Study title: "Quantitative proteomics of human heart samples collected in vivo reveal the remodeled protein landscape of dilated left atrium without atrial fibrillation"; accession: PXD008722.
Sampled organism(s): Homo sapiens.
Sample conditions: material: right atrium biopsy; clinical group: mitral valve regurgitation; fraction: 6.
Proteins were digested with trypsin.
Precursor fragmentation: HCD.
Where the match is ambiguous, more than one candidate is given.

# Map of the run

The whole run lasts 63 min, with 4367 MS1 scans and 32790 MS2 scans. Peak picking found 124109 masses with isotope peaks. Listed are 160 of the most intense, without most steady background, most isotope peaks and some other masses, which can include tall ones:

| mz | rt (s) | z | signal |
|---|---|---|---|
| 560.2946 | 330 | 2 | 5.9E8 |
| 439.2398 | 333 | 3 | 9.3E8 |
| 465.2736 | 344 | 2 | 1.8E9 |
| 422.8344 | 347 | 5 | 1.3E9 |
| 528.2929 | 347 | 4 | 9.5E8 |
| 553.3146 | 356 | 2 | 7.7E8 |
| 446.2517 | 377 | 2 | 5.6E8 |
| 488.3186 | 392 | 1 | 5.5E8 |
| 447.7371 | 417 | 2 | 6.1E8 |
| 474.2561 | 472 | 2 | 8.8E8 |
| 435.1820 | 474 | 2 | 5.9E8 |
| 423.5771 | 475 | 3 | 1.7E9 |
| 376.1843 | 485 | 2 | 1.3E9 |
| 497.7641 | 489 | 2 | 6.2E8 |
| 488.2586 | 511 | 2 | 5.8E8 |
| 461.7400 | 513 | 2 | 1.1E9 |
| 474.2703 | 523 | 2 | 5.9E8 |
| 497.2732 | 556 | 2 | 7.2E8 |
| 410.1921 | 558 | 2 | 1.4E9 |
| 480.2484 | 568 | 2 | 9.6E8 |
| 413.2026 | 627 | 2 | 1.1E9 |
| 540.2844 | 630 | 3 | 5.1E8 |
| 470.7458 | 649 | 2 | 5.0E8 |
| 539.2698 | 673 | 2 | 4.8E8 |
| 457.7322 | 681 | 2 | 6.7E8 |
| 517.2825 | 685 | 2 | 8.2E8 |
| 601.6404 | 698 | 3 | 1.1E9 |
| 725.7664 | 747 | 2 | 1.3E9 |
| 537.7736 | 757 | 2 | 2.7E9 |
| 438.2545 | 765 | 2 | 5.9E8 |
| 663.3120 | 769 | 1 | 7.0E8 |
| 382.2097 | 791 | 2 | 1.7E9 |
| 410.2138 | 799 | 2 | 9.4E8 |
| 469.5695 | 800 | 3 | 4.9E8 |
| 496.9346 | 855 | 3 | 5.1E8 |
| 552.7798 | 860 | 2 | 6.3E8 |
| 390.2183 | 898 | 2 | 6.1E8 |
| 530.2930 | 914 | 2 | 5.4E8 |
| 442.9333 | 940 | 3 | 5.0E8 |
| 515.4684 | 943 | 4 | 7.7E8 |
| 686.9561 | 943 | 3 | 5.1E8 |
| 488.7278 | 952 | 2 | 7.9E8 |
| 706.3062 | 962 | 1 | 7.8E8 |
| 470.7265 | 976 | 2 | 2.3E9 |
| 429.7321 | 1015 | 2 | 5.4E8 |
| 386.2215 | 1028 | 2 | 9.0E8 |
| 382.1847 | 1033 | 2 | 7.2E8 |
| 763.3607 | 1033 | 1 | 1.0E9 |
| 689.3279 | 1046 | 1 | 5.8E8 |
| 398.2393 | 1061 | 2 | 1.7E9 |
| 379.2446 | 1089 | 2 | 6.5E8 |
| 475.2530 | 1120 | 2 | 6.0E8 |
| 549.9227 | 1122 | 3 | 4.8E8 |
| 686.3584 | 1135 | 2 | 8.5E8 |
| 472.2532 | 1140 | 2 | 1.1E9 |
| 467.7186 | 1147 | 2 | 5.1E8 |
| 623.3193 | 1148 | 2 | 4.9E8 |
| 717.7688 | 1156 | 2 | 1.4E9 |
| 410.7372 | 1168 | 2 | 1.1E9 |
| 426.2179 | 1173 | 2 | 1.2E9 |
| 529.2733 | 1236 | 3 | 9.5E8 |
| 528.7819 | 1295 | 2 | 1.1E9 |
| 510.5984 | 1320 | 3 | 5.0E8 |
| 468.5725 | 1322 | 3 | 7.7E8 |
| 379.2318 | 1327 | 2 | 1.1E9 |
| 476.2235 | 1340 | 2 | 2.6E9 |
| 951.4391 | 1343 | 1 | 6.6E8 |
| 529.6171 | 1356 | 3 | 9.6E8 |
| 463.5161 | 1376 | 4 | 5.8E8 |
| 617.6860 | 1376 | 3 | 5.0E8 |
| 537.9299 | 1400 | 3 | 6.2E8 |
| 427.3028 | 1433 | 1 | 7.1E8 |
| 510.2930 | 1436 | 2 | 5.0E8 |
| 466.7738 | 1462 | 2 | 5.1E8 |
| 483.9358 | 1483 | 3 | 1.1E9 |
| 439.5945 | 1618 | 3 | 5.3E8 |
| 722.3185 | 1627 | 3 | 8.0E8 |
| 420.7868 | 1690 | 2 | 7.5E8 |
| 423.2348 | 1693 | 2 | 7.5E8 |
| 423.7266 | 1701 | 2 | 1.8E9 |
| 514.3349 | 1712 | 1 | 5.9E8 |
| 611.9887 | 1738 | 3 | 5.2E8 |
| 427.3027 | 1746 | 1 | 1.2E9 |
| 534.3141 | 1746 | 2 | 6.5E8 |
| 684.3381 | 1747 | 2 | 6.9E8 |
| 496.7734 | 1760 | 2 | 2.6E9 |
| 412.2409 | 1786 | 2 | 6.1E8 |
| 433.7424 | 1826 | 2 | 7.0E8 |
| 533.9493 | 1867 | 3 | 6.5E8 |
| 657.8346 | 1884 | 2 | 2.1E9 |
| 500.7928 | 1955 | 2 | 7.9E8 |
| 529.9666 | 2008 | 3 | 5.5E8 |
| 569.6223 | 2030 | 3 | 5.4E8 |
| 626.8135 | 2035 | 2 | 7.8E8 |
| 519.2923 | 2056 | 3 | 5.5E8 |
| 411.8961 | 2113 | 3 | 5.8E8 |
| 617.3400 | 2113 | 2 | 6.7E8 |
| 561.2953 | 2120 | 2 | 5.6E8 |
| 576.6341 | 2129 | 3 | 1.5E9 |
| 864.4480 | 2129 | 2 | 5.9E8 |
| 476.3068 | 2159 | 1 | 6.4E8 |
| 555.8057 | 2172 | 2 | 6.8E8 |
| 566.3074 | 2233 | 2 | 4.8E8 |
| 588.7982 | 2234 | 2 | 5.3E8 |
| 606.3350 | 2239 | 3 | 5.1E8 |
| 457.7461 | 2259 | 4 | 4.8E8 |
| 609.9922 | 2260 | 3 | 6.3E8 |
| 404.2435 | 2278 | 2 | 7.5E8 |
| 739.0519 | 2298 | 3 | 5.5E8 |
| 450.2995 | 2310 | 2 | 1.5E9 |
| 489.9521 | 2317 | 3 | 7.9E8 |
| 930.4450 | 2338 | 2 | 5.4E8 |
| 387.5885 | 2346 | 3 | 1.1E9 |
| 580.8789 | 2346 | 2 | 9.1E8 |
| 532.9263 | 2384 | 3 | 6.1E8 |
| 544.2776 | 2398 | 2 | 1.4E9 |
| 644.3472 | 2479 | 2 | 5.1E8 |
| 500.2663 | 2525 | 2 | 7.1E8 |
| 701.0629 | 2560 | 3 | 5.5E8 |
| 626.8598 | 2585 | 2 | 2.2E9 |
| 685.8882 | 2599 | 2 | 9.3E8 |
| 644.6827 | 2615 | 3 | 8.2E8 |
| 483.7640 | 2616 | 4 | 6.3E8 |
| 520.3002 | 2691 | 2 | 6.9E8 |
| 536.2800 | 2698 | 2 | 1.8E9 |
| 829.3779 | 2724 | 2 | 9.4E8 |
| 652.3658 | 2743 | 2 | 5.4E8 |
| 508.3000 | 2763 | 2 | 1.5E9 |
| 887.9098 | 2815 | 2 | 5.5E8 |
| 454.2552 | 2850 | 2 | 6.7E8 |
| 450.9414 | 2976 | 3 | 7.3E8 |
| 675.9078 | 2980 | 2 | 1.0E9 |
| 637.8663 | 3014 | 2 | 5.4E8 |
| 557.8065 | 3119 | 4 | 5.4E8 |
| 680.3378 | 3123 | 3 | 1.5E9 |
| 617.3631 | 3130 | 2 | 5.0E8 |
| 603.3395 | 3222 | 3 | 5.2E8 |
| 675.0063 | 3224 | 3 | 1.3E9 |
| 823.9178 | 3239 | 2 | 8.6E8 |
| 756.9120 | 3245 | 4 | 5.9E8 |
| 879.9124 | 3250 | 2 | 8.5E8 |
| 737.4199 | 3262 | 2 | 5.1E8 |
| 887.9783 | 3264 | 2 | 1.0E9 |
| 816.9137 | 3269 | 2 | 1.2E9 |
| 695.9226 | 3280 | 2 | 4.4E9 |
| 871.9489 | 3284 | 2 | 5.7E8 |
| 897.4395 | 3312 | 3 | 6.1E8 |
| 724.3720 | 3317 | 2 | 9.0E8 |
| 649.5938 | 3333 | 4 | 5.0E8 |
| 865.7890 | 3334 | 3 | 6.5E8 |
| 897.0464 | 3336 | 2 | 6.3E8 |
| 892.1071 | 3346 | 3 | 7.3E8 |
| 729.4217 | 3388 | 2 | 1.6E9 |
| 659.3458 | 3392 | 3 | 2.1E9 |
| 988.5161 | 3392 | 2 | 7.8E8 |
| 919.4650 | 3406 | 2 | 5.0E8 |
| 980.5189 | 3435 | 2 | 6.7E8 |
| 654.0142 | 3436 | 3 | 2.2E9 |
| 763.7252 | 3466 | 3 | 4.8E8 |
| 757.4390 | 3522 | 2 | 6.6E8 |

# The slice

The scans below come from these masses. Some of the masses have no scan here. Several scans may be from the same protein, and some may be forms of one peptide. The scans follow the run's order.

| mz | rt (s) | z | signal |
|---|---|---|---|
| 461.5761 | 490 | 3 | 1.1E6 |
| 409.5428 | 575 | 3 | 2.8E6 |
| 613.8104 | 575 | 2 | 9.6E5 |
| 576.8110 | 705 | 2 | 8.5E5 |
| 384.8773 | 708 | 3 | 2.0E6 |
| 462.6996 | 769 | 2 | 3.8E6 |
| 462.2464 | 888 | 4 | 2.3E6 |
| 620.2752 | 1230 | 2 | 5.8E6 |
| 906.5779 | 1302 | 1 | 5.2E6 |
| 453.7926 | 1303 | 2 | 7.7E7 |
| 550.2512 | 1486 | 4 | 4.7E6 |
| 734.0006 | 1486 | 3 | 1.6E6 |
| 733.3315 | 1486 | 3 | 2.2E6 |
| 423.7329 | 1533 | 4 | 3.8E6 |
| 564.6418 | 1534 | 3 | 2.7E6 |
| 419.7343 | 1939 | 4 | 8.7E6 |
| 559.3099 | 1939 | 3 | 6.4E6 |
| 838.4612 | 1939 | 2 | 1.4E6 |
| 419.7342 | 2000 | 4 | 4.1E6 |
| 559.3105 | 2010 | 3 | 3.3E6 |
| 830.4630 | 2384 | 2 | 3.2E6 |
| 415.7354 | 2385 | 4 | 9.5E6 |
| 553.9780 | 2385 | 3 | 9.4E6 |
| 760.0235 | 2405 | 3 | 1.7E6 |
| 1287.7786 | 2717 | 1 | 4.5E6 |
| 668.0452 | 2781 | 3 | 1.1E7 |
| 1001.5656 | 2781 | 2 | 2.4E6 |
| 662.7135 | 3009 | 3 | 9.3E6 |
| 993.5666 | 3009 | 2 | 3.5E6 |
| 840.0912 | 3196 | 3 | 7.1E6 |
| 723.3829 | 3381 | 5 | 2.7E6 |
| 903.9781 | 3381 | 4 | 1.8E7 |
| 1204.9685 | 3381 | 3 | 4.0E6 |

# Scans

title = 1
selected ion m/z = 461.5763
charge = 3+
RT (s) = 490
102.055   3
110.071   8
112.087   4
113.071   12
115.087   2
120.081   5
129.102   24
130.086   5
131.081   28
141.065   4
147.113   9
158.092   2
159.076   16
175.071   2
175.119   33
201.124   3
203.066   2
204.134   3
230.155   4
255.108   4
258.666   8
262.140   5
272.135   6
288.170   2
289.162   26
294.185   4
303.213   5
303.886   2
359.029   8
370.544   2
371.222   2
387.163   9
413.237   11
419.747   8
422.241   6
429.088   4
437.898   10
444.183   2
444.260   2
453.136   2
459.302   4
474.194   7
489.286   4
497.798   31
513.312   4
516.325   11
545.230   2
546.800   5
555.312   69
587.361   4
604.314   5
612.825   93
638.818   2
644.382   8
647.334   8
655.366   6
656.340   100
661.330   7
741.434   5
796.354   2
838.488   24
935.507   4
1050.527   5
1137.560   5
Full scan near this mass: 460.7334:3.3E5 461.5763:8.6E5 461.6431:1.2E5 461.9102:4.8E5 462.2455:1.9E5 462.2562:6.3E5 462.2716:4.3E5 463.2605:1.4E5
Best hit: ASN[Deamidated]DRPPGAGGVKR [0.99]
Protein: Adenylosuccinate synthetase isozyme 1 (ADSS1, Q8N142)
Fragment annotation:
* 175.119 = y1+
* 303.213 = y2+
* 459.302 = y4+
* 230.155 = y4++
* 516.325 = y5+
* 258.666 = y5++
* 587.361 = y6+
* 294.185 = y6++
* 644.382 = y7+
* 741.434 = y8+
* 371.222 = y8++
* 838.488 = y9+
* 419.747 = y9++
* 497.798 = y10++
* 555.312 = y11++
* 370.544 = y11+++
* 612.825 = y12++
* 656.340 = y13++
* 437.898 = y13+++
* 159.076 = b2+
* 545.230 = b5+
* 796.354 = b8+
* 158.092 = y1-NH3+
* 489.286 = y10-NH3++
* 546.800 = y11-NH3++
* 604.314 = y12-NH3++
* 647.334 = y13-H2O++
* 141.065 = b2-H2O+
* 131.081 = a2+
* 175.071 = int. SN[Deamidated]-CO
* 203.066 = int. SN[Deamidated]
* 272.135 = int. DR
* 387.163 = int. N[Deamidated]DR
* 474.194 = int. SN[Deamidated]DR
* 112.087 = imm R-NH3

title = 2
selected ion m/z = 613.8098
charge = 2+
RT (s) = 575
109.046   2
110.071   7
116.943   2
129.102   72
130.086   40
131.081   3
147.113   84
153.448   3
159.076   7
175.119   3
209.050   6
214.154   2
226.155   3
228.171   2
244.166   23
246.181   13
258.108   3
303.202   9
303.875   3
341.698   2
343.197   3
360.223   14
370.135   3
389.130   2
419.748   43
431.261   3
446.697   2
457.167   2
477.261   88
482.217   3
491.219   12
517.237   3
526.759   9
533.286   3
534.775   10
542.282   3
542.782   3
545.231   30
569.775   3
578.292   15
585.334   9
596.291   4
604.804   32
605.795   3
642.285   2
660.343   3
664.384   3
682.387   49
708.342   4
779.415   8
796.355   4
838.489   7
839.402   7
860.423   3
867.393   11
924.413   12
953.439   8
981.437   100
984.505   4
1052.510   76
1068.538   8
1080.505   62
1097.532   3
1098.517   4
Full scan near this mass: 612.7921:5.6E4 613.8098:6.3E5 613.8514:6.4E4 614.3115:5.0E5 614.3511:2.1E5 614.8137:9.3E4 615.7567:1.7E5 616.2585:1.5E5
Against scan 1, this peptide measures about 156.10 Da lighter. Recurring here: that scan's b2+, b5+ and b8+. Shifted by that mass: that scan's y2+ to 147.113 (y1+ here), y4+ to 303.202 (y3+ here), y5+ to 360.223 (y4+ here), y6+ to 431.261 (y5+ here), y8+ to 585.334 (y7+ here).
Best hit: ASN[Deamidated]DRPPGAGGVK [0.99]
Protein: Adenylosuccinate synthetase isozyme 1 (ADSS1, Q8N142)
Fragment annotation:
* 147.113 = y1+
* 246.181 = y2+
* 303.202 = y3+
* 360.223 = y4+
* 431.261 = y5+
* 585.334 = y7+
* 682.387 = y8+
* 341.698 = y8++
* 838.489 = y9+
* 419.748 = y9++
* 477.261 = y10++
* 1068.538 = y11+
* 534.775 = y11++
* 578.292 = y12++
* 159.076 = b2+
* 389.130 = b4+
* 545.231 = b5+
* 642.285 = b6+
* 796.355 = b8+
* 867.393 = b9+
* 924.413 = b10+
* 981.437 = b11+
* 491.219 = b11++
* 1080.505 = b12+
* 129.102 = y1-H2O+
* 130.086 = y1-NH3+
* 228.171 = y2-H2O+
* 343.197 = y4-NH3+
* 569.775 = y12-NH3++
* 482.217 = b11-H2O++
* 131.081 = a2+
* 517.237 = a5+
* 839.402 = a9+
* 953.439 = a11+
* 1052.510 = a12+
* 604.804 = prec-H2O++

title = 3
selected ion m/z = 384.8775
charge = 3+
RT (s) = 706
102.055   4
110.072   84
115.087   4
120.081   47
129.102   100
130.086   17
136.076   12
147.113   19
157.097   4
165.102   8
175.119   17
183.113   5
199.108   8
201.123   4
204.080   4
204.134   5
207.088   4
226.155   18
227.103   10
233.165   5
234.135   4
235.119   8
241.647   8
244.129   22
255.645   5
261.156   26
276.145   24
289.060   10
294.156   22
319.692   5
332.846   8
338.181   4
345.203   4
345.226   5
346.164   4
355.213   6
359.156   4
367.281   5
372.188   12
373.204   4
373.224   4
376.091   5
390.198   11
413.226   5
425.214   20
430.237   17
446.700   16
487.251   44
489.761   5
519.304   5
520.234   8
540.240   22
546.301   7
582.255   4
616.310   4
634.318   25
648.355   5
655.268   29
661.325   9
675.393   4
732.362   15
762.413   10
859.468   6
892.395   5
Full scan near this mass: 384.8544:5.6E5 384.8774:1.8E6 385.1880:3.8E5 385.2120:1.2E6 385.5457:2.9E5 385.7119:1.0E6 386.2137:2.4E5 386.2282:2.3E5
Best hit: GVHPKFPEGGK [0.99]
Protein: NADH-cytochrome b5 reductase 1 (CYB5R1, Q9UHQ9)
Fragment annotation:
* 147.113 = y1+
* 204.134 = y2+
* 261.156 = y3+
* 390.198 = y4+
* 487.251 = y5+
* 244.129 = y5++
* 634.318 = y6+
* 762.413 = y7+
* 859.468 = y8+
* 430.237 = y8++
* 332.846 = y9+++
* 157.097 = b2+
* 294.156 = b3+
* 519.304 = b5+
* 130.086 = y1-NH3+
* 372.188 = y4-H2O+
* 616.310 = y6-H2O+
* 489.761 = y9-H2O++
* 276.145 = b3-H2O+
* 648.355 = b6-H2O+
* 129.102 = a2+
* 199.108 = int. PE-CO
* 226.155 = int. PK
* 227.103 = int. PE
* 235.119 = int. HP
* 373.224 = int. PKF
* 102.055 = imm E
* 110.072 = imm H
* 120.081 = imm F

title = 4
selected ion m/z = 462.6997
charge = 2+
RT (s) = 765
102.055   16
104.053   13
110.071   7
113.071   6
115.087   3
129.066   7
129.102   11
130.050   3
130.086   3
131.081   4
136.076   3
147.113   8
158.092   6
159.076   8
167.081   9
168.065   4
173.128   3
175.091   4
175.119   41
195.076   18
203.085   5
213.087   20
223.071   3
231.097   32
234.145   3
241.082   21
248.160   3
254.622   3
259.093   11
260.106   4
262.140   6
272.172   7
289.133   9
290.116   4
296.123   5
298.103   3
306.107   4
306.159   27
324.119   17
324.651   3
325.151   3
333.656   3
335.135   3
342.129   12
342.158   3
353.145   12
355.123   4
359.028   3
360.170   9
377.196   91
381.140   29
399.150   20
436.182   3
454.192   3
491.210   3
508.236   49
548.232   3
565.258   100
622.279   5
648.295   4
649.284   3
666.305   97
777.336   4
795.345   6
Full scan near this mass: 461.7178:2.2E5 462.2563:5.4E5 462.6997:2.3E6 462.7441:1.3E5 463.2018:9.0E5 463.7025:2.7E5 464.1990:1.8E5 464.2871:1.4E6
Best hit: EETGMAMR [0.99]
Protein: Protein-glutamine gamma-glutamyltransferase 2 (TGM2, P21980)
Fragment annotation:
* 175.119 = y1+
* 306.159 = y2+
* 377.196 = y3+
* 508.236 = y4+
* 254.622 = y4++
* 565.258 = y5+
* 666.305 = y6+
* 333.656 = y6++
* 795.345 = y7+
* 259.093 = b2+
* 158.092 = y1-NH3+
* 289.133 = y2-NH3+
* 360.170 = y3-NH3+
* 491.210 = y4-NH3+
* 548.232 = y5-NH3+
* 648.295 = y6-H2O+
* 649.284 = y6-NH3+
* 324.651 = y6-H2O++
* 777.336 = y7-H2O+
* 241.082 = b2-H2O+
* 342.129 = b3-H2O+
* 399.150 = b4-H2O+
* 102.055 = a1+
* 231.097 = a2+
* 131.081 = int. TG-CO
* 159.076 = int. TG
* 175.091 = int. MA-CO
* 203.085 = int. MA
* 260.106 = int. GMA
* 290.116 = int. TGM
* 104.053 = imm M

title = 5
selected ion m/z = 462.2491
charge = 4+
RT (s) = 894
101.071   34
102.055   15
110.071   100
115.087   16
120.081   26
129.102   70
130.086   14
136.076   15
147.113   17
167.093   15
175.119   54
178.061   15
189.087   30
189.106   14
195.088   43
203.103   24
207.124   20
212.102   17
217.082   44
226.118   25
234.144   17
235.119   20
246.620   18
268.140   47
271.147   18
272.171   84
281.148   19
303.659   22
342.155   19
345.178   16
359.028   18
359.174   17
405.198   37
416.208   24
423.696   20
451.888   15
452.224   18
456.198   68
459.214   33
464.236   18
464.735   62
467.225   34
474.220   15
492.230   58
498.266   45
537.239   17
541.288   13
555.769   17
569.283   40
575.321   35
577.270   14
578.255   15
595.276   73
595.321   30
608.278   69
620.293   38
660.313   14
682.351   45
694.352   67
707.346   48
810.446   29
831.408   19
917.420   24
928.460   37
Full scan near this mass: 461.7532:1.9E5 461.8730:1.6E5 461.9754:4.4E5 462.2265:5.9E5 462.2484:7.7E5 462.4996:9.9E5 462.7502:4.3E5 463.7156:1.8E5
Best hit: GHFNIQPNKKSPPEPR [0.99]
Protein: NADH-cytochrome b5 reductase 1 (CYB5R1, Q9UHQ9)
Fragment annotation:
* 175.119 = y1+
* 272.171 = y2+
* 498.266 = y4+
* 595.321 = y5+
* 682.351 = y6+
* 810.446 = y7+
* 575.321 = y10++
* 195.088 = b2+
* 342.155 = b3+
* 456.198 = b4+
* 569.283 = b5+
* 167.093 = a2+
* 541.288 = a5+
* 101.071 = imm Q
* 102.055 = imm E
* 110.071 = imm H
* 120.081 = imm F

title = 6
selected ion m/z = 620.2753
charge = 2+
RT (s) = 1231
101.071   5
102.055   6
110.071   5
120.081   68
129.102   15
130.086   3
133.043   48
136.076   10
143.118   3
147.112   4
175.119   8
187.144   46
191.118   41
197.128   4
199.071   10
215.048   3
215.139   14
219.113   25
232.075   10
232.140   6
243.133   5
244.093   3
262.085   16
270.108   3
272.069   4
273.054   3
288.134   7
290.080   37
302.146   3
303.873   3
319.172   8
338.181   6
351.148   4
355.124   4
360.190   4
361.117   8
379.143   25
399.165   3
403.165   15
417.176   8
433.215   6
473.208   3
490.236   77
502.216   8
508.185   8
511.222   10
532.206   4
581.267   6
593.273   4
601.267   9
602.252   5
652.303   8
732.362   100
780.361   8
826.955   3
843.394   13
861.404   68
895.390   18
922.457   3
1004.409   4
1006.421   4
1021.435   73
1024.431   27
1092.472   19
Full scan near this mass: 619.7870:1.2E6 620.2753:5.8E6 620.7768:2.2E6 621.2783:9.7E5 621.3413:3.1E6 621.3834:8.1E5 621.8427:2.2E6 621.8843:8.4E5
Best hit: FAC[Carbamidomethyl]ELEGNSGR [0.99]
Protein: Indolethylamine N-methyltransferase (INMT, O95050)
Fragment annotation:
* 175.119 = y1+
* 232.140 = y2+
* 319.172 = y3+
* 433.215 = y4+
* 490.236 = y5+
* 732.362 = y7+
* 861.404 = y8+
* 1021.435 = y9+
* 511.222 = y9++
* 1092.472 = y10+
* 219.113 = b2+
* 379.143 = b3+
* 508.185 = b4+
* 302.146 = y3-NH3+
* 473.208 = y5-NH3+
* 601.267 = y6-H2O+
* 602.252 = y6-NH3+
* 843.394 = y8-H2O+
* 1004.409 = y9-NH3+
* 502.216 = y9-H2O++
* 191.118 = a2+
* 351.148 = a3+
* 232.075 = int. AC[Carbamidomethyl]
* 243.133 = int. EL
* 262.085 = int. C[Carbamidomethyl]E-CO
* 272.069 = int. C[Carbamidomethyl]E-H2O
* 290.080 = int. C[Carbamidomethyl]E
* 361.117 = int. AC[Carbamidomethyl]E
* 403.165 = int. C[Carbamidomethyl]EL
* 532.206 = int. C[Carbamidomethyl]ELE
* 102.055 = imm E
* 120.081 = imm F
* 133.043 = imm C(cam)
Probably co-isolated: TLEDQANEYR (2+), giving b2+ 215.139, y2+ 338.181, y4+ 581.267, y5+ 652.303, y6+ 780.361, y7+ 895.390, y8+ 1024.431

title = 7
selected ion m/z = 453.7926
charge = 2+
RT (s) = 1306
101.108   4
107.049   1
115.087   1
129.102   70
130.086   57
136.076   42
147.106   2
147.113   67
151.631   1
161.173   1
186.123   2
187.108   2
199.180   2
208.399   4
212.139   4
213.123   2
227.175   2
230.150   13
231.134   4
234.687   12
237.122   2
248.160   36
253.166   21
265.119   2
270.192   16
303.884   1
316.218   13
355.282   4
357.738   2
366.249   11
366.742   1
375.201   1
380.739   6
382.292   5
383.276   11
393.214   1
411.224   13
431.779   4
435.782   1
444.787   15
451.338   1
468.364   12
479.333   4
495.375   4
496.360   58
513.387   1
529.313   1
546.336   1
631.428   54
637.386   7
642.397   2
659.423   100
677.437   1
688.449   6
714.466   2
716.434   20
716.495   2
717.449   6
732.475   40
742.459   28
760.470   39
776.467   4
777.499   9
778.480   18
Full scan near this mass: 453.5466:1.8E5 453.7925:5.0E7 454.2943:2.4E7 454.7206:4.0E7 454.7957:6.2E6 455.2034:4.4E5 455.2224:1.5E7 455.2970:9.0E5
Best hit: LRILYTK [0.99]
Protein: NADH dehydrogenase [ubiquinone] 1 alpha subcomplex subunit 5 (NDUFA5, Q16718)
Fragment annotation:
* 147.113 = y1+
* 248.160 = y2+
* 411.224 = y3+
* 637.386 = y5+
* 270.192 = b2+
* 383.276 = b3+
* 496.360 = b4+
* 659.423 = b5+
* 760.470 = b6+
* 380.739 = b6++
* 129.102 = y1-H2O+
* 130.086 = y1-NH3+
* 230.150 = y2-H2O+
* 231.134 = y2-NH3+
* 393.214 = y3-H2O+
* 776.467 = y6-NH3+
* 253.166 = b2-NH3+
* 366.249 = b3-NH3+
* 479.333 = b4-NH3+
* 642.397 = b5-NH3+
* 742.459 = b6-H2O+
* 355.282 = a3+
* 468.364 = a4+
* 631.428 = a5+
* 732.475 = a6+
* 444.787 = prec-H2O++
* 199.180 = int. IL-CO
* 227.175 = int. IL
* 237.122 = int. YT-CO
* 265.119 = int. YT
* 546.336 = int. RILY
* 101.108 = imm K
* 136.076 = imm Y

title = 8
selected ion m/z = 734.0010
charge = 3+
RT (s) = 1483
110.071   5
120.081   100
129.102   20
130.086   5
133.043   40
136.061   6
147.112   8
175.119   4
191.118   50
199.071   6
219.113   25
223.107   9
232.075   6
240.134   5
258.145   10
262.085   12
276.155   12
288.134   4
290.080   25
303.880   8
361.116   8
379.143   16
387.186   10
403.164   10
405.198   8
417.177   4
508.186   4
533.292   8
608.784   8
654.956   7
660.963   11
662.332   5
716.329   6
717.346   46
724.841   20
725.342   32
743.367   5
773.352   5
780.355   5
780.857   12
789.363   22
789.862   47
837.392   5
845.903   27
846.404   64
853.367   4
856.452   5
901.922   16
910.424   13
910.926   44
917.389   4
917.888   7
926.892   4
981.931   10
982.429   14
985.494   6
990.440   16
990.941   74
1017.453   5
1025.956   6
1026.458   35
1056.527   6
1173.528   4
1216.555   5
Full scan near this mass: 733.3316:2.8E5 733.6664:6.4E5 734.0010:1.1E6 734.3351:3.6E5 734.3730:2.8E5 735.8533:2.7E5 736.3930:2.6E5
Best hit: FAC[Carbamidomethyl]ELEGNSGRWEEKEEK via the M+2 peak [0.99]
Protein: Indolethylamine N-methyltransferase (INMT, O95050)
Fragment annotation:
* 147.112 = y1+
* 276.155 = y2+
* 405.198 = y3+
* 533.292 = y4+
* 662.332 = y5+
* 724.841 = y12++
* 789.363 = y13++
* 845.903 = y14++
* 910.424 = y15++
* 990.440 = y16++
* 1025.956 = y17++
* 219.113 = b2+
* 379.143 = b3+
* 508.186 = b4+
* 129.102 = y1-H2O+
* 130.086 = y1-NH3+
* 258.145 = y2-H2O+
* 387.186 = y3-H2O+
* 716.329 = y12-NH3++
* 780.355 = y13-H2O++
* 837.392 = y14-NH3++
* 981.931 = y16-NH3++
* 191.118 = a2+
* 232.075 = int. AC[Carbamidomethyl]
* 262.085 = int. C[Carbamidomethyl]E-CO
* 290.080 = int. C[Carbamidomethyl]E
* 361.116 = int. AC[Carbamidomethyl]E
* 403.164 = int. C[Carbamidomethyl]EL
* 120.081 = imm F
* 133.043 = imm C(cam)
* 725.342 = y12++ isotope
* 780.857 = y13-H2O++ isotope
* 789.862 = y13++ isotope
* 846.404 = y14++ isotope
* 910.926 = y15++ isotope
* 982.429 = y16-NH3++ isotope
* 990.941 = y16++ isotope
* 1026.458 = y17++ isotope

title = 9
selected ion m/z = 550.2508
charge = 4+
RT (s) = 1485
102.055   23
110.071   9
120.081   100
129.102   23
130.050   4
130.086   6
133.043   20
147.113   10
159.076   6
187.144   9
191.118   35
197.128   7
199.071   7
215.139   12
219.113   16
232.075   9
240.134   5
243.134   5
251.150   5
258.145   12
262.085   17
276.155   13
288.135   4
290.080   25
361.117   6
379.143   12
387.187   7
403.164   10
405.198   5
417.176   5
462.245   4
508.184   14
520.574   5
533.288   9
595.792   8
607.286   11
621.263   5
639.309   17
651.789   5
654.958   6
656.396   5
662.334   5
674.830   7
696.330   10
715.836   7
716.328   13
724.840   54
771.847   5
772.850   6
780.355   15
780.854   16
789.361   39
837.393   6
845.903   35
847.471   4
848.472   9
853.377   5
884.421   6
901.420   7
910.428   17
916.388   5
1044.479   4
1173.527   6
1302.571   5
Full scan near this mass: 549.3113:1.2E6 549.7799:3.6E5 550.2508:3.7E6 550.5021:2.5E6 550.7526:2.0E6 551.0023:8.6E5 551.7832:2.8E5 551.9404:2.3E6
Compared with scan 6, this peptide measures about 958.44 Da heavier. Shared peaks include scan 6's b2+, b3+ and b4+.
Best hit: FAC[Carbamidomethyl]ELEGNSGRWEEKEEK [0.99]
Protein: Indolethylamine N-methyltransferase (INMT, O95050)
Fragment annotation:
* 147.113 = y1+
* 276.155 = y2+
* 405.198 = y3+
* 533.288 = y4+
* 662.334 = y5+
* 595.792 = y9++
* 639.309 = y10++
* 696.330 = y11++
* 724.840 = y12++
* 789.361 = y13++
* 845.903 = y14++
* 910.428 = y15++
* 607.286 = y15+++
* 219.113 = b2+
* 379.143 = b3+
* 508.184 = b4+
* 621.263 = b5+
* 129.102 = y1-H2O+
* 130.086 = y1-NH3+
* 258.145 = y2-H2O+
* 387.187 = y3-H2O+
* 715.836 = y12-H2O++
* 716.328 = y12-NH3++
* 780.355 = y13-H2O++
* 780.854 = y13-NH3++
* 837.393 = y14-NH3++
* 901.420 = y15-H2O++
* 191.118 = a2+
* 215.139 = int. EL-CO
* 232.075 = int. AC[Carbamidomethyl]
* 243.134 = int. EL
* 262.085 = int. C[Carbamidomethyl]E-CO
* 290.080 = int. C[Carbamidomethyl]E
* 361.117 = int. AC[Carbamidomethyl]E
* 403.164 = int. C[Carbamidomethyl]EL
* 102.055 = imm E
* 120.081 = imm F
* 133.043 = imm C(cam)

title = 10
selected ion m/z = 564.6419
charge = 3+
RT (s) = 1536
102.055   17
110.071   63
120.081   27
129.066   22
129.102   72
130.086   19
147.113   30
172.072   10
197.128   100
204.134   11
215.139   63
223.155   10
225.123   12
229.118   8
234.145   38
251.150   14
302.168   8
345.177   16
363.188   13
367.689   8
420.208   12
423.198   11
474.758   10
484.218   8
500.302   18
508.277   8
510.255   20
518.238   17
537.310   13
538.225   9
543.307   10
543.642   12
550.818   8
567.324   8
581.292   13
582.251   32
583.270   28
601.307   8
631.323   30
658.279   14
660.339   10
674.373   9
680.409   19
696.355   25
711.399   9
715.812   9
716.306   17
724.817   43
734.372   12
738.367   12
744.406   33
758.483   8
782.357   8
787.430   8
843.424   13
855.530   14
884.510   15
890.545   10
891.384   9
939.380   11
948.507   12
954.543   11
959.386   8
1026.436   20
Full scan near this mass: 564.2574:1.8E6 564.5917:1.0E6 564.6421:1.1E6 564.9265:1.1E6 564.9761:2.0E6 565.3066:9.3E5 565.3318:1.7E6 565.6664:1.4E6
Best hit: VRM[Oxidation]DLLPLHM[Oxidation]GLHK [0.90]
Protein: Protein-glutamine gamma-glutamyltransferase 2 (TGM2, P21980)
Fragment annotation:
* 147.113 = y1+
* 601.307 = y5+
* 738.367 = y6+
* 948.507 = y8+
* 474.758 = y8++
* 518.238 = b4+
* 631.323 = b5+
* 744.406 = b6+
* 954.543 = b8+
* 129.102 = y1-H2O+
* 130.086 = y1-NH3+
* 537.310 = y5-CH4SO+
* 674.373 = y6-CH4SO+
* 884.510 = y8-CH4SO+
* 120.081 = b2-NH3++
* 567.324 = b5-CH4SO+
* 680.409 = b6-CH4SO+
* 890.545 = b8-CH4SO+
* 696.355 = b12-NH3++
* 543.307 = prec-CH4SO+++
* 110.071 = imm H
* 543.642 = prec-CH4SO+++ isotope

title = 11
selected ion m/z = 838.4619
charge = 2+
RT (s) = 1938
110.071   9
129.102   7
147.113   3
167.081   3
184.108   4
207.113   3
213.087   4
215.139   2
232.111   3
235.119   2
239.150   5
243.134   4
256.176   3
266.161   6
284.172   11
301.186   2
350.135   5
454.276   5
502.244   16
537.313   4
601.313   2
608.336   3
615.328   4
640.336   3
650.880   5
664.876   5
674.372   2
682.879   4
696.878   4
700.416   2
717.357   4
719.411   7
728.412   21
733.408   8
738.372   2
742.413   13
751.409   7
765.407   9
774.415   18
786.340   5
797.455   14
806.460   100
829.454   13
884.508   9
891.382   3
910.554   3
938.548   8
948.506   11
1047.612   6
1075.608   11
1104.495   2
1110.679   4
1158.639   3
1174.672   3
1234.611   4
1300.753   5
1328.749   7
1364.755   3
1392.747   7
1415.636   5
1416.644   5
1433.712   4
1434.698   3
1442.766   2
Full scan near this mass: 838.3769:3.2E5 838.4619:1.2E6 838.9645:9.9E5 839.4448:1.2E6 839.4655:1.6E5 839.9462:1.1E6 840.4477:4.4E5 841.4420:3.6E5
Compared with scan 10, this peptide measures about 15.99 Da lighter. The peaks in common include scan 10's y1+, y5+, y6+ and y8+. Moved by the same mass: scan 10's b4+ to 502.244, b5+ to 615.328, b6+ to 728.412, b8+ to 938.548.
Best hit: VRMDLLPLHM[Oxidation]GLHK [0.99]
Protein: Protein-glutamine gamma-glutamyltransferase 2 (TGM2, P21980)
Fragment annotation:
* 147.113 = y1+
* 284.172 = y2+
* 454.276 = y4+
* 601.313 = y5+
* 738.372 = y6+
* 948.506 = y8+
* 1174.672 = y10+
* 256.176 = b2+
* 502.244 = b4+
* 615.328 = b5+
* 728.412 = b6+
* 938.548 = b8+
* 1075.608 = b9+
* 640.336 = b11++
* 1392.747 = b12+
* 696.878 = b12++
* 765.407 = b13++
* 129.102 = y1-H2O+
* 266.161 = y2-H2O+
* 537.313 = y5-CH4SO+
* 674.372 = y6-CH4SO+
* 884.508 = y8-CH4SO+
* 1110.679 = y10-CH4SO+
* 239.150 = b2-NH3+
* 1158.639 = b10-CH4SO+
* 1328.749 = b12-CH4SO+
* 700.416 = a6+
* 910.554 = a8+
* 1047.612 = a9+
* 1364.755 = a12+
* 806.460 = prec-CH4SO++
* 829.454 = prec-H2O++
* 110.071 = imm H

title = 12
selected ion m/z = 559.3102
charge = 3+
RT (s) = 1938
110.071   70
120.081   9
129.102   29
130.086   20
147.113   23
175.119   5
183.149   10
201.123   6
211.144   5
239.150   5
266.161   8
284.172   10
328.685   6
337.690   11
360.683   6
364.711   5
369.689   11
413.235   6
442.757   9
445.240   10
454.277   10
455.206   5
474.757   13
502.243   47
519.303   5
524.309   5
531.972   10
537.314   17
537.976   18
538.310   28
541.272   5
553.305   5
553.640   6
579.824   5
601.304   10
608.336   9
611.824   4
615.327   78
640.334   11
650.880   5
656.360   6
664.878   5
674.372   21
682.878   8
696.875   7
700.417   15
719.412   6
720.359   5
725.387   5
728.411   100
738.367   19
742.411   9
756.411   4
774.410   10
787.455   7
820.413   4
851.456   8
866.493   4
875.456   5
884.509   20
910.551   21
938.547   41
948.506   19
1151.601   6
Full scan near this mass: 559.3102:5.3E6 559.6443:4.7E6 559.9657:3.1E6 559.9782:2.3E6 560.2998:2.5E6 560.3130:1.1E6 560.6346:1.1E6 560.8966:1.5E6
Same neutral mass as scan 11, at another charge and at about the same time. Recurring here: scan 11's b8+, b11++, b12++, y1+, y2+, y4+, y6+ and y8+.
Best hit: VRMDLLPLHM[Oxidation]GLHK [0.99]
Protein: Protein-glutamine gamma-glutamyltransferase 2 (TGM2, P21980)
Fragment annotation:
* 147.113 = y1+
* 284.172 = y2+
* 454.277 = y4+
* 738.367 = y6+
* 369.689 = y6++
* 851.456 = y7+
* 948.506 = y8+
* 474.757 = y8++
* 502.243 = b4+
* 615.327 = b5+
* 728.411 = b6+
* 364.711 = b6++
* 413.235 = b7++
* 938.547 = b8+
* 538.310 = b9++
* 611.824 = b10++
* 640.334 = b11++
* 696.875 = b12++
* 129.102 = y1-H2O+
* 130.086 = y1-NH3+
* 266.161 = y2-H2O+
* 537.314 = y5-CH4SO+
* 674.372 = y6-CH4SO+
* 337.690 = y6-CH4SO++
* 787.455 = y7-CH4SO+
* 884.509 = y8-CH4SO+
* 442.757 = y8-CH4SO++
* 239.150 = b2-NH3+
* 120.081 = b2-NH3++
* 700.417 = a6+
* 910.551 = a8+
* 537.976 = prec-CH4SO+++
* 553.305 = prec-H2O+++
* 183.149 = int. LP-CO
* 211.144 = int. LP
* 455.206 = int. LHM[Oxidation]G
* 110.071 = imm H
* 553.640 = prec-H2O+++ isotope

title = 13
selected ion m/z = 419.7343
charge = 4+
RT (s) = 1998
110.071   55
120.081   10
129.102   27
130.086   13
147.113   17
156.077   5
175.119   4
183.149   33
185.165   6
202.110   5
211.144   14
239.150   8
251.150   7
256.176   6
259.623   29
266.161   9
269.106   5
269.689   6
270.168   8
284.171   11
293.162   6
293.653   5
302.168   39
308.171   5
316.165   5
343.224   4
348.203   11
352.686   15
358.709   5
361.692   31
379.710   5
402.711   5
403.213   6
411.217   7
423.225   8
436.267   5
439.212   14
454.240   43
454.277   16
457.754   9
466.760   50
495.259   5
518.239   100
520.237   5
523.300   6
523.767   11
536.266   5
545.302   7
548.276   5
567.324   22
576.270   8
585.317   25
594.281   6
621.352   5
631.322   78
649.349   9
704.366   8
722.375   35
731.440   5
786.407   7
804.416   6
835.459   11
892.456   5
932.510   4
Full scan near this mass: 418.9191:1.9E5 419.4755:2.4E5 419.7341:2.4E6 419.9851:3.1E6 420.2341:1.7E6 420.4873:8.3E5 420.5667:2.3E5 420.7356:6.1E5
Same neutral mass as scan 12, at another charge. A modification may sit on another residue here, which would move the fragments between the two sites. The peaks in common include that scan's y1+, y2+ and y4+.
Best hit: VRM[Oxidation]DLLPLHMGLHK [0.99]
Protein: Protein-glutamine gamma-glutamyltransferase 2 (TGM2, P21980)
Fragment annotation:
* 147.113 = y1+
* 284.171 = y2+
* 454.277 = y4+
* 585.317 = y5+
* 293.162 = y5++
* 722.375 = y6+
* 361.692 = y6++
* 835.459 = y7+
* 932.510 = y8+
* 466.760 = y8++
* 523.300 = y9++
* 256.176 = b2+
* 403.213 = b3+
* 202.110 = b3++
* 518.239 = b4+
* 259.623 = b4++
* 631.322 = b5+
* 316.165 = b5++
* 129.102 = y1-H2O+
* 130.086 = y1-NH3+
* 266.161 = y2-H2O+
* 436.267 = y4-H2O+
* 239.150 = b2-NH3+
* 120.081 = b2-NH3++
* 454.240 = b4-CH4SO+
* 567.324 = b5-CH4SO+
* 183.149 = int. LP-CO
* 211.144 = int. LP
* 251.150 = int. LH
* 269.106 = int. HM
* 308.171 = int. GLH
* 348.203 = int. PLH
* 439.212 = int. LHMG
* 536.266 = int. PLHMG
* 649.349 = int. PLHMGL
* 110.071 = imm H

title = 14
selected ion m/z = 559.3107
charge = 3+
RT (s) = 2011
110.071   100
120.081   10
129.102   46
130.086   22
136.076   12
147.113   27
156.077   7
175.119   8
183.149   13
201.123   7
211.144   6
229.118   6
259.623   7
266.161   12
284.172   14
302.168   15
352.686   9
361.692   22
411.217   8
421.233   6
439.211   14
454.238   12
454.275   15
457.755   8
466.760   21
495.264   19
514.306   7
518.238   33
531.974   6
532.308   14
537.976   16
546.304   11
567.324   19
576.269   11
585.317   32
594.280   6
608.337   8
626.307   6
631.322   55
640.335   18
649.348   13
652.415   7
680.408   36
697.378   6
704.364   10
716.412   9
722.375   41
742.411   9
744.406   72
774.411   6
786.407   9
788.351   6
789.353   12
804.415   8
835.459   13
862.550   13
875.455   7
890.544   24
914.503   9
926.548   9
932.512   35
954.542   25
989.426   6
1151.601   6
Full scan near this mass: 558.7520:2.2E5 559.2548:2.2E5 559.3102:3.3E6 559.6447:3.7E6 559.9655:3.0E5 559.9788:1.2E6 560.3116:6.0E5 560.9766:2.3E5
Same neutral mass as scan 11, at another charge. A modification may sit on another residue here, which would move the fragments between the two sites. The peaks in common include that scan's b11++, y1+, y2+ and y4+.
Best hit: VRM[Oxidation]DLLPLHMGLHK [0.99]
Protein: Protein-glutamine gamma-glutamyltransferase 2 (TGM2, P21980)
Fragment annotation:
* 147.113 = y1+
* 284.172 = y2+
* 454.275 = y4+
* 585.317 = y5+
* 722.375 = y6+
* 361.692 = y6++
* 835.459 = y7+
* 932.512 = y8+
* 466.760 = y8++
* 518.238 = b4+
* 259.623 = b4++
* 631.322 = b5+
* 744.406 = b6+
* 421.233 = b7++
* 954.542 = b8+
* 546.304 = b9++
* 640.335 = b11++
* 129.102 = y1-H2O+
* 130.086 = y1-NH3+
* 266.161 = y2-H2O+
* 120.081 = b2-NH3++
* 454.238 = b4-CH4SO+
* 567.324 = b5-CH4SO+
* 680.408 = b6-CH4SO+
* 890.544 = b8-CH4SO+
* 716.412 = a6+
* 926.548 = a8+
* 537.976 = prec-CH4SO+++
* 183.149 = int. LP-CO
* 201.123 = int. DL-CO
* 211.144 = int. LP
* 229.118 = int. DL
* 439.211 = int. LHMG
* 649.348 = int. PLHMGL
* 110.071 = imm H

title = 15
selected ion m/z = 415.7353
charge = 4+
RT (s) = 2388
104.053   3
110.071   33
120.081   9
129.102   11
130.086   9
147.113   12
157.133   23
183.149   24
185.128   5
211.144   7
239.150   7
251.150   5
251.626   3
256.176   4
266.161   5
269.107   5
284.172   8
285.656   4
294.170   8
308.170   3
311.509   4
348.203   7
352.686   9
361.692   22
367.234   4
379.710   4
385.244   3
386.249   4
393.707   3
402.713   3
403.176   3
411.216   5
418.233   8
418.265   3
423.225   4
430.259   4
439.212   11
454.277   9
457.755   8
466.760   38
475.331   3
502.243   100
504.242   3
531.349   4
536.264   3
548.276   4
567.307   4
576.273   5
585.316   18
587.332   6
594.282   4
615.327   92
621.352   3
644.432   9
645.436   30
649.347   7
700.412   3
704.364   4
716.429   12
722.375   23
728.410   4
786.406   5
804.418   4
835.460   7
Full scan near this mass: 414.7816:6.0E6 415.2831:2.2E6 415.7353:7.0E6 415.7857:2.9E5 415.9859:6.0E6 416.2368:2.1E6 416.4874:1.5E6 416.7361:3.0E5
Against scan 13, this peptide measures about 16.00 Da lighter. Shared peaks include that scan's y1+, y2+, y4+, y5+, y6+, y6++, y7+ and y8++. Shifted by that mass, divided by the ion's charge: that scan's b4+ to 502.243, b4++ to 251.626, b5+ to 615.327, b5++ to 308.170.
Best hit: VRMDLLPLHMGLHK [0.99]
Protein: Protein-glutamine gamma-glutamyltransferase 2 (TGM2, P21980)
Fragment annotation:
* 147.113 = y1+
* 284.172 = y2+
* 454.277 = y4+
* 585.316 = y5+
* 722.375 = y6+
* 361.692 = y6++
* 835.460 = y7+
* 418.233 = y7++
* 466.760 = y8++
* 311.509 = y8+++
* 256.176 = b2+
* 502.243 = b4+
* 251.626 = b4++
* 615.327 = b5+
* 308.170 = b5++
* 728.410 = b6+
* 129.102 = y1-H2O+
* 130.086 = y1-NH3+
* 266.161 = y2-H2O+
* 239.150 = b2-NH3+
* 120.081 = b2-NH3++
* 587.332 = a5+
* 700.412 = a6+
* 183.149 = int. LP-CO
* 211.144 = int. LP
* 251.150 = int. LH
* 269.107 = int. HM
* 348.203 = int. PLH
* 403.176 = int. RMD
* 439.212 = int. LHMG
* 536.264 = int. PLHMG
* 649.347 = int. PLHMGL
* 104.053 = imm M
* 110.071 = imm H

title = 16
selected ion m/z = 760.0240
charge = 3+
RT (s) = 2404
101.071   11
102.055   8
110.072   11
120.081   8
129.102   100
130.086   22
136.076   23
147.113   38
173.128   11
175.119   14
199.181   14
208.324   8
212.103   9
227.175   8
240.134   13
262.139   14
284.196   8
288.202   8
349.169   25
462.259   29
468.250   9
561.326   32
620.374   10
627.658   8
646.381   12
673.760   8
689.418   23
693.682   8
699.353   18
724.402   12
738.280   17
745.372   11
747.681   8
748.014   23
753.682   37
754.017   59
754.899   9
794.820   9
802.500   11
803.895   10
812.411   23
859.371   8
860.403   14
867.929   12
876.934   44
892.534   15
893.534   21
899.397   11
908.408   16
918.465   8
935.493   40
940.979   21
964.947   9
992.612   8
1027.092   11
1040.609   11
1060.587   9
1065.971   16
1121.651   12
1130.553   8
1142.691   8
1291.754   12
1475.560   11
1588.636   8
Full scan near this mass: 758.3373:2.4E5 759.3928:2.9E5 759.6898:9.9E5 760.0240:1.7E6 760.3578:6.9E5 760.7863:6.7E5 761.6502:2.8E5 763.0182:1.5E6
Best hit: none found

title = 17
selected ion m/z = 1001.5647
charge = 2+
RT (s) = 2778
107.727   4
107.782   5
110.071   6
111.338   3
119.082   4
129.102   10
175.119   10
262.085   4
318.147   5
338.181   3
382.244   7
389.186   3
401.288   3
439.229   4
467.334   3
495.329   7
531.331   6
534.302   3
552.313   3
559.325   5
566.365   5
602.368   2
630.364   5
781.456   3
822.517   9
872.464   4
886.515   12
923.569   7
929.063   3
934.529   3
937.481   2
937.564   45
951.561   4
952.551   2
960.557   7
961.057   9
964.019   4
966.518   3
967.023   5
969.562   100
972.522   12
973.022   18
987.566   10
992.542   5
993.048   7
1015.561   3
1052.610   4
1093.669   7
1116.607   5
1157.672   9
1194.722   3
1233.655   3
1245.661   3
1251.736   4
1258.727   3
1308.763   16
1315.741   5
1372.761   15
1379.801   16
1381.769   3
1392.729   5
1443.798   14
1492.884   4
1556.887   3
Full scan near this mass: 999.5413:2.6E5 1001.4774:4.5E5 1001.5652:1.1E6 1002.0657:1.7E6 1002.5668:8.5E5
Best hit: KLGM[Oxidation]IAGGTGITPM[Oxidation]LQLIR [0.99]
Protein: NADH-cytochrome b5 reductase 1 (CYB5R1, Q9UHQ9)
Fragment annotation:
* 175.119 = y1+
* 401.288 = y3+
* 886.515 = y7+
* 987.566 = y8+
* 1157.672 = y10+
* 1258.727 = y11+
* 1315.741 = y12+
* 1372.761 = y13+
* 1443.798 = y14+
* 1556.887 = y15+
* 559.325 = b5+
* 630.364 = b6+
* 1015.561 = b11+
* 1116.607 = b12+
* 822.517 = y7-CH4SO+
* 923.569 = y8-CH4SO+
* 969.562 = y8-H2O+
* 1093.669 = y10-CH4SO+
* 1194.722 = y11-CH4SO+
* 1251.736 = y12-CH4SO+
* 1308.763 = y13-CH4SO+
* 1379.801 = y14-CH4SO+
* 1492.884 = y15-CH4SO+
* 872.464 = y17-NH3++
* 382.244 = b4-CH4SO+
* 495.329 = b5-CH4SO+
* 566.365 = b6-CH4SO+
* 781.456 = b9-CH4SO+
* 951.561 = b11-CH4SO+
* 1052.610 = b12-CH4SO+
* 531.331 = a5+
* 602.368 = a6+
* 993.048 = prec-NH3++
* 318.147 = int. LGM[Oxidation]
* 389.186 = int. M[Oxidation]LQ

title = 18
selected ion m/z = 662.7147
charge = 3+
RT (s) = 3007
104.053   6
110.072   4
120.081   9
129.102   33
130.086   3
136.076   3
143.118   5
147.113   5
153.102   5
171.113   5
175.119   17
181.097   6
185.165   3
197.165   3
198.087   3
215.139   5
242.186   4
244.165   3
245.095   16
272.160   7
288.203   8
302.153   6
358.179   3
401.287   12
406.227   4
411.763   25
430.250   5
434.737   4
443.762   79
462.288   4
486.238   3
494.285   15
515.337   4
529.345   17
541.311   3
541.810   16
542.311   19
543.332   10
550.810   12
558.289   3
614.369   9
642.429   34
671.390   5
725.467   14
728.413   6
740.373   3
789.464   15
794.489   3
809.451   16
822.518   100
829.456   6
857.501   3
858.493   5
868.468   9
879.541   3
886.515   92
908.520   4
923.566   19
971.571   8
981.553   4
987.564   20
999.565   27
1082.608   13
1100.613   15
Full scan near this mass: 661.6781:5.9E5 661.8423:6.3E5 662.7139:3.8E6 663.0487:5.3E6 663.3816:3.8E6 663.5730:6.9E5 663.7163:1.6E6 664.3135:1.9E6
Compared with scan 17, this peptide measures about 15.99 Da lighter. The peaks in common include that scan's y1+, y3+, y7+ and y8+. Shifted by that mass: that scan's b5+ to 543.332, b6+ to 614.369, b11+ to 999.565, b12+ to 1100.613.
Best hit: KLGMIAGGTGITPM[Oxidation]LQLIR [0.99]
Protein: NADH-cytochrome b5 reductase 1 (CYB5R1, Q9UHQ9)
Fragment annotation:
* 175.119 = y1+
* 288.203 = y2+
* 401.287 = y3+
* 529.345 = y4+
* 642.429 = y5+
* 789.464 = y6+
* 886.515 = y7+
* 443.762 = y7++
* 987.564 = y8+
* 494.285 = y8++
* 242.186 = b2+
* 430.250 = b4+
* 543.332 = b5+
* 614.369 = b6+
* 671.390 = b7+
* 728.413 = b8+
* 829.456 = b9+
* 999.565 = b11+
* 1100.613 = b12+
* 550.810 = b12++
* 725.467 = y6-CH4SO+
* 822.518 = y7-CH4SO+
* 411.763 = y7-CH4SO++
* 923.566 = y8-CH4SO+
* 462.288 = y8-CH4SO++
* 542.311 = y9-NH3++
* 406.227 = b9-H2O++
* 868.468 = b10-H2O+
* 434.737 = b10-H2O++
* 981.553 = b11-H2O+
* 1082.608 = b12-H2O+
* 541.810 = b12-H2O++
* 515.337 = a5+
* 971.571 = a11+
* 143.118 = int. LG-CO
* 171.113 = int. LG
* 215.139 = int. IT
* 245.095 = int. PM[Oxidation]
* 272.160 = int. TGI
* 302.153 = int. LGM
* 358.179 = int. PM[Oxidation]L
* 486.238 = int. PM[Oxidation]LQ
* 104.053 = imm M

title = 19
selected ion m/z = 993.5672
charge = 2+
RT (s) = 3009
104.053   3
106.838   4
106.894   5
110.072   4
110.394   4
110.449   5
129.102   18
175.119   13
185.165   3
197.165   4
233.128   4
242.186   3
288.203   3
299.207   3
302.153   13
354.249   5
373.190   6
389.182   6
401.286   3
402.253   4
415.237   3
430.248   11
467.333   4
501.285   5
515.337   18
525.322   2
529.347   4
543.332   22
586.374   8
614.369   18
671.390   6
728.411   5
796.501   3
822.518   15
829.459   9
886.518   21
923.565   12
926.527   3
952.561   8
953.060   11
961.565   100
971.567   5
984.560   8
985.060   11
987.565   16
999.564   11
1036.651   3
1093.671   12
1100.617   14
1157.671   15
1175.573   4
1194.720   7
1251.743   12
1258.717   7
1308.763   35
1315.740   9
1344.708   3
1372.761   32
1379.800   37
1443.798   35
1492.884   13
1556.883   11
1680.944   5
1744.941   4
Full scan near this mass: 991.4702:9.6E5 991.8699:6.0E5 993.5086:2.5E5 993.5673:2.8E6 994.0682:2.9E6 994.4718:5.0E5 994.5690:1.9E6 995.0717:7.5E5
The same neutral mass as scan 18, in a different charge state and at about the same time. Shared peaks include that scan's b11+, b12+, y1+, y2+, y3+, y4+, y7+ and y8+.
Best hit: KLGMIAGGTGITPM[Oxidation]LQLIR [0.99]
Protein: NADH-cytochrome b5 reductase 1 (CYB5R1, Q9UHQ9)
Fragment annotation:
* 175.119 = y1+
* 288.203 = y2+
* 401.286 = y3+
* 529.347 = y4+
* 886.518 = y7+
* 987.565 = y8+
* 1157.671 = y10+
* 1258.717 = y11+
* 1315.740 = y12+
* 1372.761 = y13+
* 1443.798 = y14+
* 1556.883 = y15+
* 1744.941 = y17+
* 242.186 = b2+
* 299.207 = b3+
* 430.248 = b4+
* 543.332 = b5+
* 614.369 = b6+
* 671.390 = b7+
* 728.411 = b8+
* 829.459 = b9+
* 415.237 = b9++
* 999.564 = b11+
* 1100.617 = b12+
* 1344.708 = b14+
* 822.518 = y7-CH4SO+
* 923.565 = y8-CH4SO+
* 1036.651 = y9-CH4SO+
* 1093.671 = y10-CH4SO+
* 1194.720 = y11-CH4SO+
* 1251.743 = y12-CH4SO+
* 1308.763 = y13-CH4SO+
* 1379.800 = y14-CH4SO+
* 1492.884 = y15-CH4SO+
* 1680.944 = y17-CH4SO+
* 525.322 = b5-H2O+
* 402.253 = a4+
* 515.337 = a5+
* 586.374 = a6+
* 971.567 = a11+
* 961.565 = prec-CH4SO++
* 984.560 = prec-H2O++
* 985.060 = prec-NH3++
* 302.153 = int. LGM
* 373.190 = int. GMIA
* 389.182 = int. M[Oxidation]LQ
* 104.053 = imm M

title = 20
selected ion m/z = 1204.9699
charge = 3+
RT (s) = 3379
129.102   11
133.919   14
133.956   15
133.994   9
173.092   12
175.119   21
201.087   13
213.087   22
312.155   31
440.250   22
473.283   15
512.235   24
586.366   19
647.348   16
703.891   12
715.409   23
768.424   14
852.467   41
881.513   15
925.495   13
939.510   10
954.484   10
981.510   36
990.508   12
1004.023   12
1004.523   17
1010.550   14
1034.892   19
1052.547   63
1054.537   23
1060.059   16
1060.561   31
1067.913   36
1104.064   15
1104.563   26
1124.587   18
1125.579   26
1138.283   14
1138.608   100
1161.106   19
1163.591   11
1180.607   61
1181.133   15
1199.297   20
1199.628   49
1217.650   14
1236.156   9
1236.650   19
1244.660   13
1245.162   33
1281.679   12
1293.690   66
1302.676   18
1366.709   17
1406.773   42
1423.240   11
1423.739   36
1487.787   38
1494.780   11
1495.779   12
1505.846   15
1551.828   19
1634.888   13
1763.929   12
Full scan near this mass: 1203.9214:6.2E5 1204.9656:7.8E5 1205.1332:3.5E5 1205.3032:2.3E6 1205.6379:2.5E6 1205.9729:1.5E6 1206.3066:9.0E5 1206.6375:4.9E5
Best hit: AEPDVKKLEDQLQGGQLEEVILQAEHELNLAR [0.99]
Protein: NADH dehydrogenase [ubiquinone] 1 alpha subcomplex subunit 5 (NDUFA5, Q16718)
Fragment annotation:
* 175.119 = y1+
* 473.283 = y4+
* 586.366 = y5+
* 715.409 = y6+
* 852.467 = y7+
* 981.510 = y8+
* 1052.547 = y9+
* 1180.607 = y10+
* 1293.690 = y11+
* 647.348 = y11++
* 1406.773 = y12+
* 703.891 = y12++
* 1505.846 = y13+
* 1634.888 = y14+
* 1763.929 = y15+
* 1060.059 = y19++
* 1244.660 = y22++
* 1423.240 = y25++
* 201.087 = b2+
* 512.235 = b5+
* 768.424 = b7+
* 881.513 = b8+
* 1010.550 = b9+
* 1125.579 = b10+
* 1366.709 = b12+
* 1494.780 = b13+
* 1054.537 = b19++
* 1104.064 = b20++
* 1236.156 = y22-NH3++
* 312.155 = b6-NH3++
* 173.092 = a2+
* 1199.297 = prec-NH3+++
* 213.087 = int. PD
* 440.250 = int. PDVK
* 1060.561 = y19++ isotope
* 1104.563 = b20++ isotope
* 1199.628 = prec-NH3+++ isotope
* 1236.650 = y22-NH3++ isotope
* 1245.162 = y22++ isotope
* 1423.739 = y25++ isotope
* 1495.779 = b13+ isotope

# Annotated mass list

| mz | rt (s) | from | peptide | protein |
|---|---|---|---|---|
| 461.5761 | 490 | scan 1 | ASN[Deamidated]DRPPGAGGVKR | ADSS1 |
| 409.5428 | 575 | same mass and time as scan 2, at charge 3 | ASN[Deamidated]DRPPGAGGVK | ADSS1 |
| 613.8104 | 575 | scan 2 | ASN[Deamidated]DRPPGAGGVK | ADSS1 |
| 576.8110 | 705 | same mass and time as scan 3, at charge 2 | GVHPKFPEGGK | CYB5R1 |
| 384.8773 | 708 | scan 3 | GVHPKFPEGGK | CYB5R1 |
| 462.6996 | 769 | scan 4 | EETGMAMR | TGM2 |
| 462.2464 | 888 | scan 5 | GHFNIQPNKKSPPEPR | CYB5R1 |
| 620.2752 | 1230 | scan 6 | FAC[Carbamidomethyl]ELEGNSGR | INMT |
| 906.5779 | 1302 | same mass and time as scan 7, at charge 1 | LRILYTK | NDUFA5 |
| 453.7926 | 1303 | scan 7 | LRILYTK | NDUFA5 |
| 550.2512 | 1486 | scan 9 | FAC[Carbamidomethyl]ELEGNSGRWEEKEEK | INMT |
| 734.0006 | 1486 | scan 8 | FAC[Carbamidomethyl]ELEGNSGRWEEKEEK via the M+2 peak | INMT |
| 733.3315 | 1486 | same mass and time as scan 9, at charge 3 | FAC[Carbamidomethyl]ELEGNSGRWEEKEEK | INMT |
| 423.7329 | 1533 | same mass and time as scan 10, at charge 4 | VRM[Oxidation]DLLPLHM[Oxidation]GLHK | TGM2 |
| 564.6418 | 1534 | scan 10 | VRM[Oxidation]DLLPLHM[Oxidation]GLHK | TGM2 |
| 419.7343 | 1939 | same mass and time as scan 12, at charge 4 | VRMDLLPLHM[Oxidation]GLHK | TGM2 |
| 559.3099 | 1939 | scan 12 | VRMDLLPLHM[Oxidation]GLHK | TGM2 |
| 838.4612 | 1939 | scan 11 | VRMDLLPLHM[Oxidation]GLHK | TGM2 |
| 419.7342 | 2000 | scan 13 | VRM[Oxidation]DLLPLHMGLHK | TGM2 |
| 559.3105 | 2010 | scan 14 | VRM[Oxidation]DLLPLHMGLHK | TGM2 |
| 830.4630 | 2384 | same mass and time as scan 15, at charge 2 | VRMDLLPLHMGLHK | TGM2 |
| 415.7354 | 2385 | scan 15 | VRMDLLPLHMGLHK | TGM2 |
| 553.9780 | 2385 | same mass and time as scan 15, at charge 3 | VRMDLLPLHMGLHK | TGM2 |
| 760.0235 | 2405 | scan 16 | no label | - |
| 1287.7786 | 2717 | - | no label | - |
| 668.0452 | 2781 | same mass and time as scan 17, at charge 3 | KLGM[Oxidation]IAGGTGITPM[Oxidation]LQLIR | CYB5R1 |
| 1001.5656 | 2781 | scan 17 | KLGM[Oxidation]IAGGTGITPM[Oxidation]LQLIR | CYB5R1 |
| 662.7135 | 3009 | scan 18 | KLGMIAGGTGITPM[Oxidation]LQLIR | CYB5R1 |
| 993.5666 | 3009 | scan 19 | KLGMIAGGTGITPM[Oxidation]LQLIR | CYB5R1 |
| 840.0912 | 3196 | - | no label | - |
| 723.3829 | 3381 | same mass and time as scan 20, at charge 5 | AEPDVKKLEDQLQGGQLEEVILQAEHELNLAR | NDUFA5 |
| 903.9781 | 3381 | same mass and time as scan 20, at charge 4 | AEPDVKKLEDQLQGGQLEEVILQAEHELNLAR | NDUFA5 |
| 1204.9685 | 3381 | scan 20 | AEPDVKKLEDQLQGGQLEEVILQAEHELNLAR | NDUFA5 |

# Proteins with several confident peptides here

- Scans 1 and 2: 2 peptides of Adenylosuccinate synthetase isozyme 1 (ADSS1, Q8N142). These scans cover residues 6-19 of its 457 residues.
- Scans 3, 5, 17, 18 and 19: 3 peptides of NADH-cytochrome b5 reductase 1 (CYB5R1, Q9UHQ9). These scans cover residues 120-130, 159-174 and 178-196 of its 305 residues.
- Scans 4, 10, 11, 12, 13, 14 and 15: 2 peptides of Protein-glutamine gamma-glutamyltransferase 2 (TGM2, P21980). These scans cover residues 469-476 and 650-663 of its 687 residues.
- Scans 6, 8 and 9: 2 peptides of Indolethylamine N-methyltransferase (INMT, O95050). These scans cover residues 113-130 of its 263 residues.
- Scans 7 and 20: 2 peptides of NADH dehydrogenase [ubiquinone] 1 alpha subcomplex subunit 5 (NDUFA5, Q16718). These scans cover residues 24-30 and 61-92 of its 116 residues.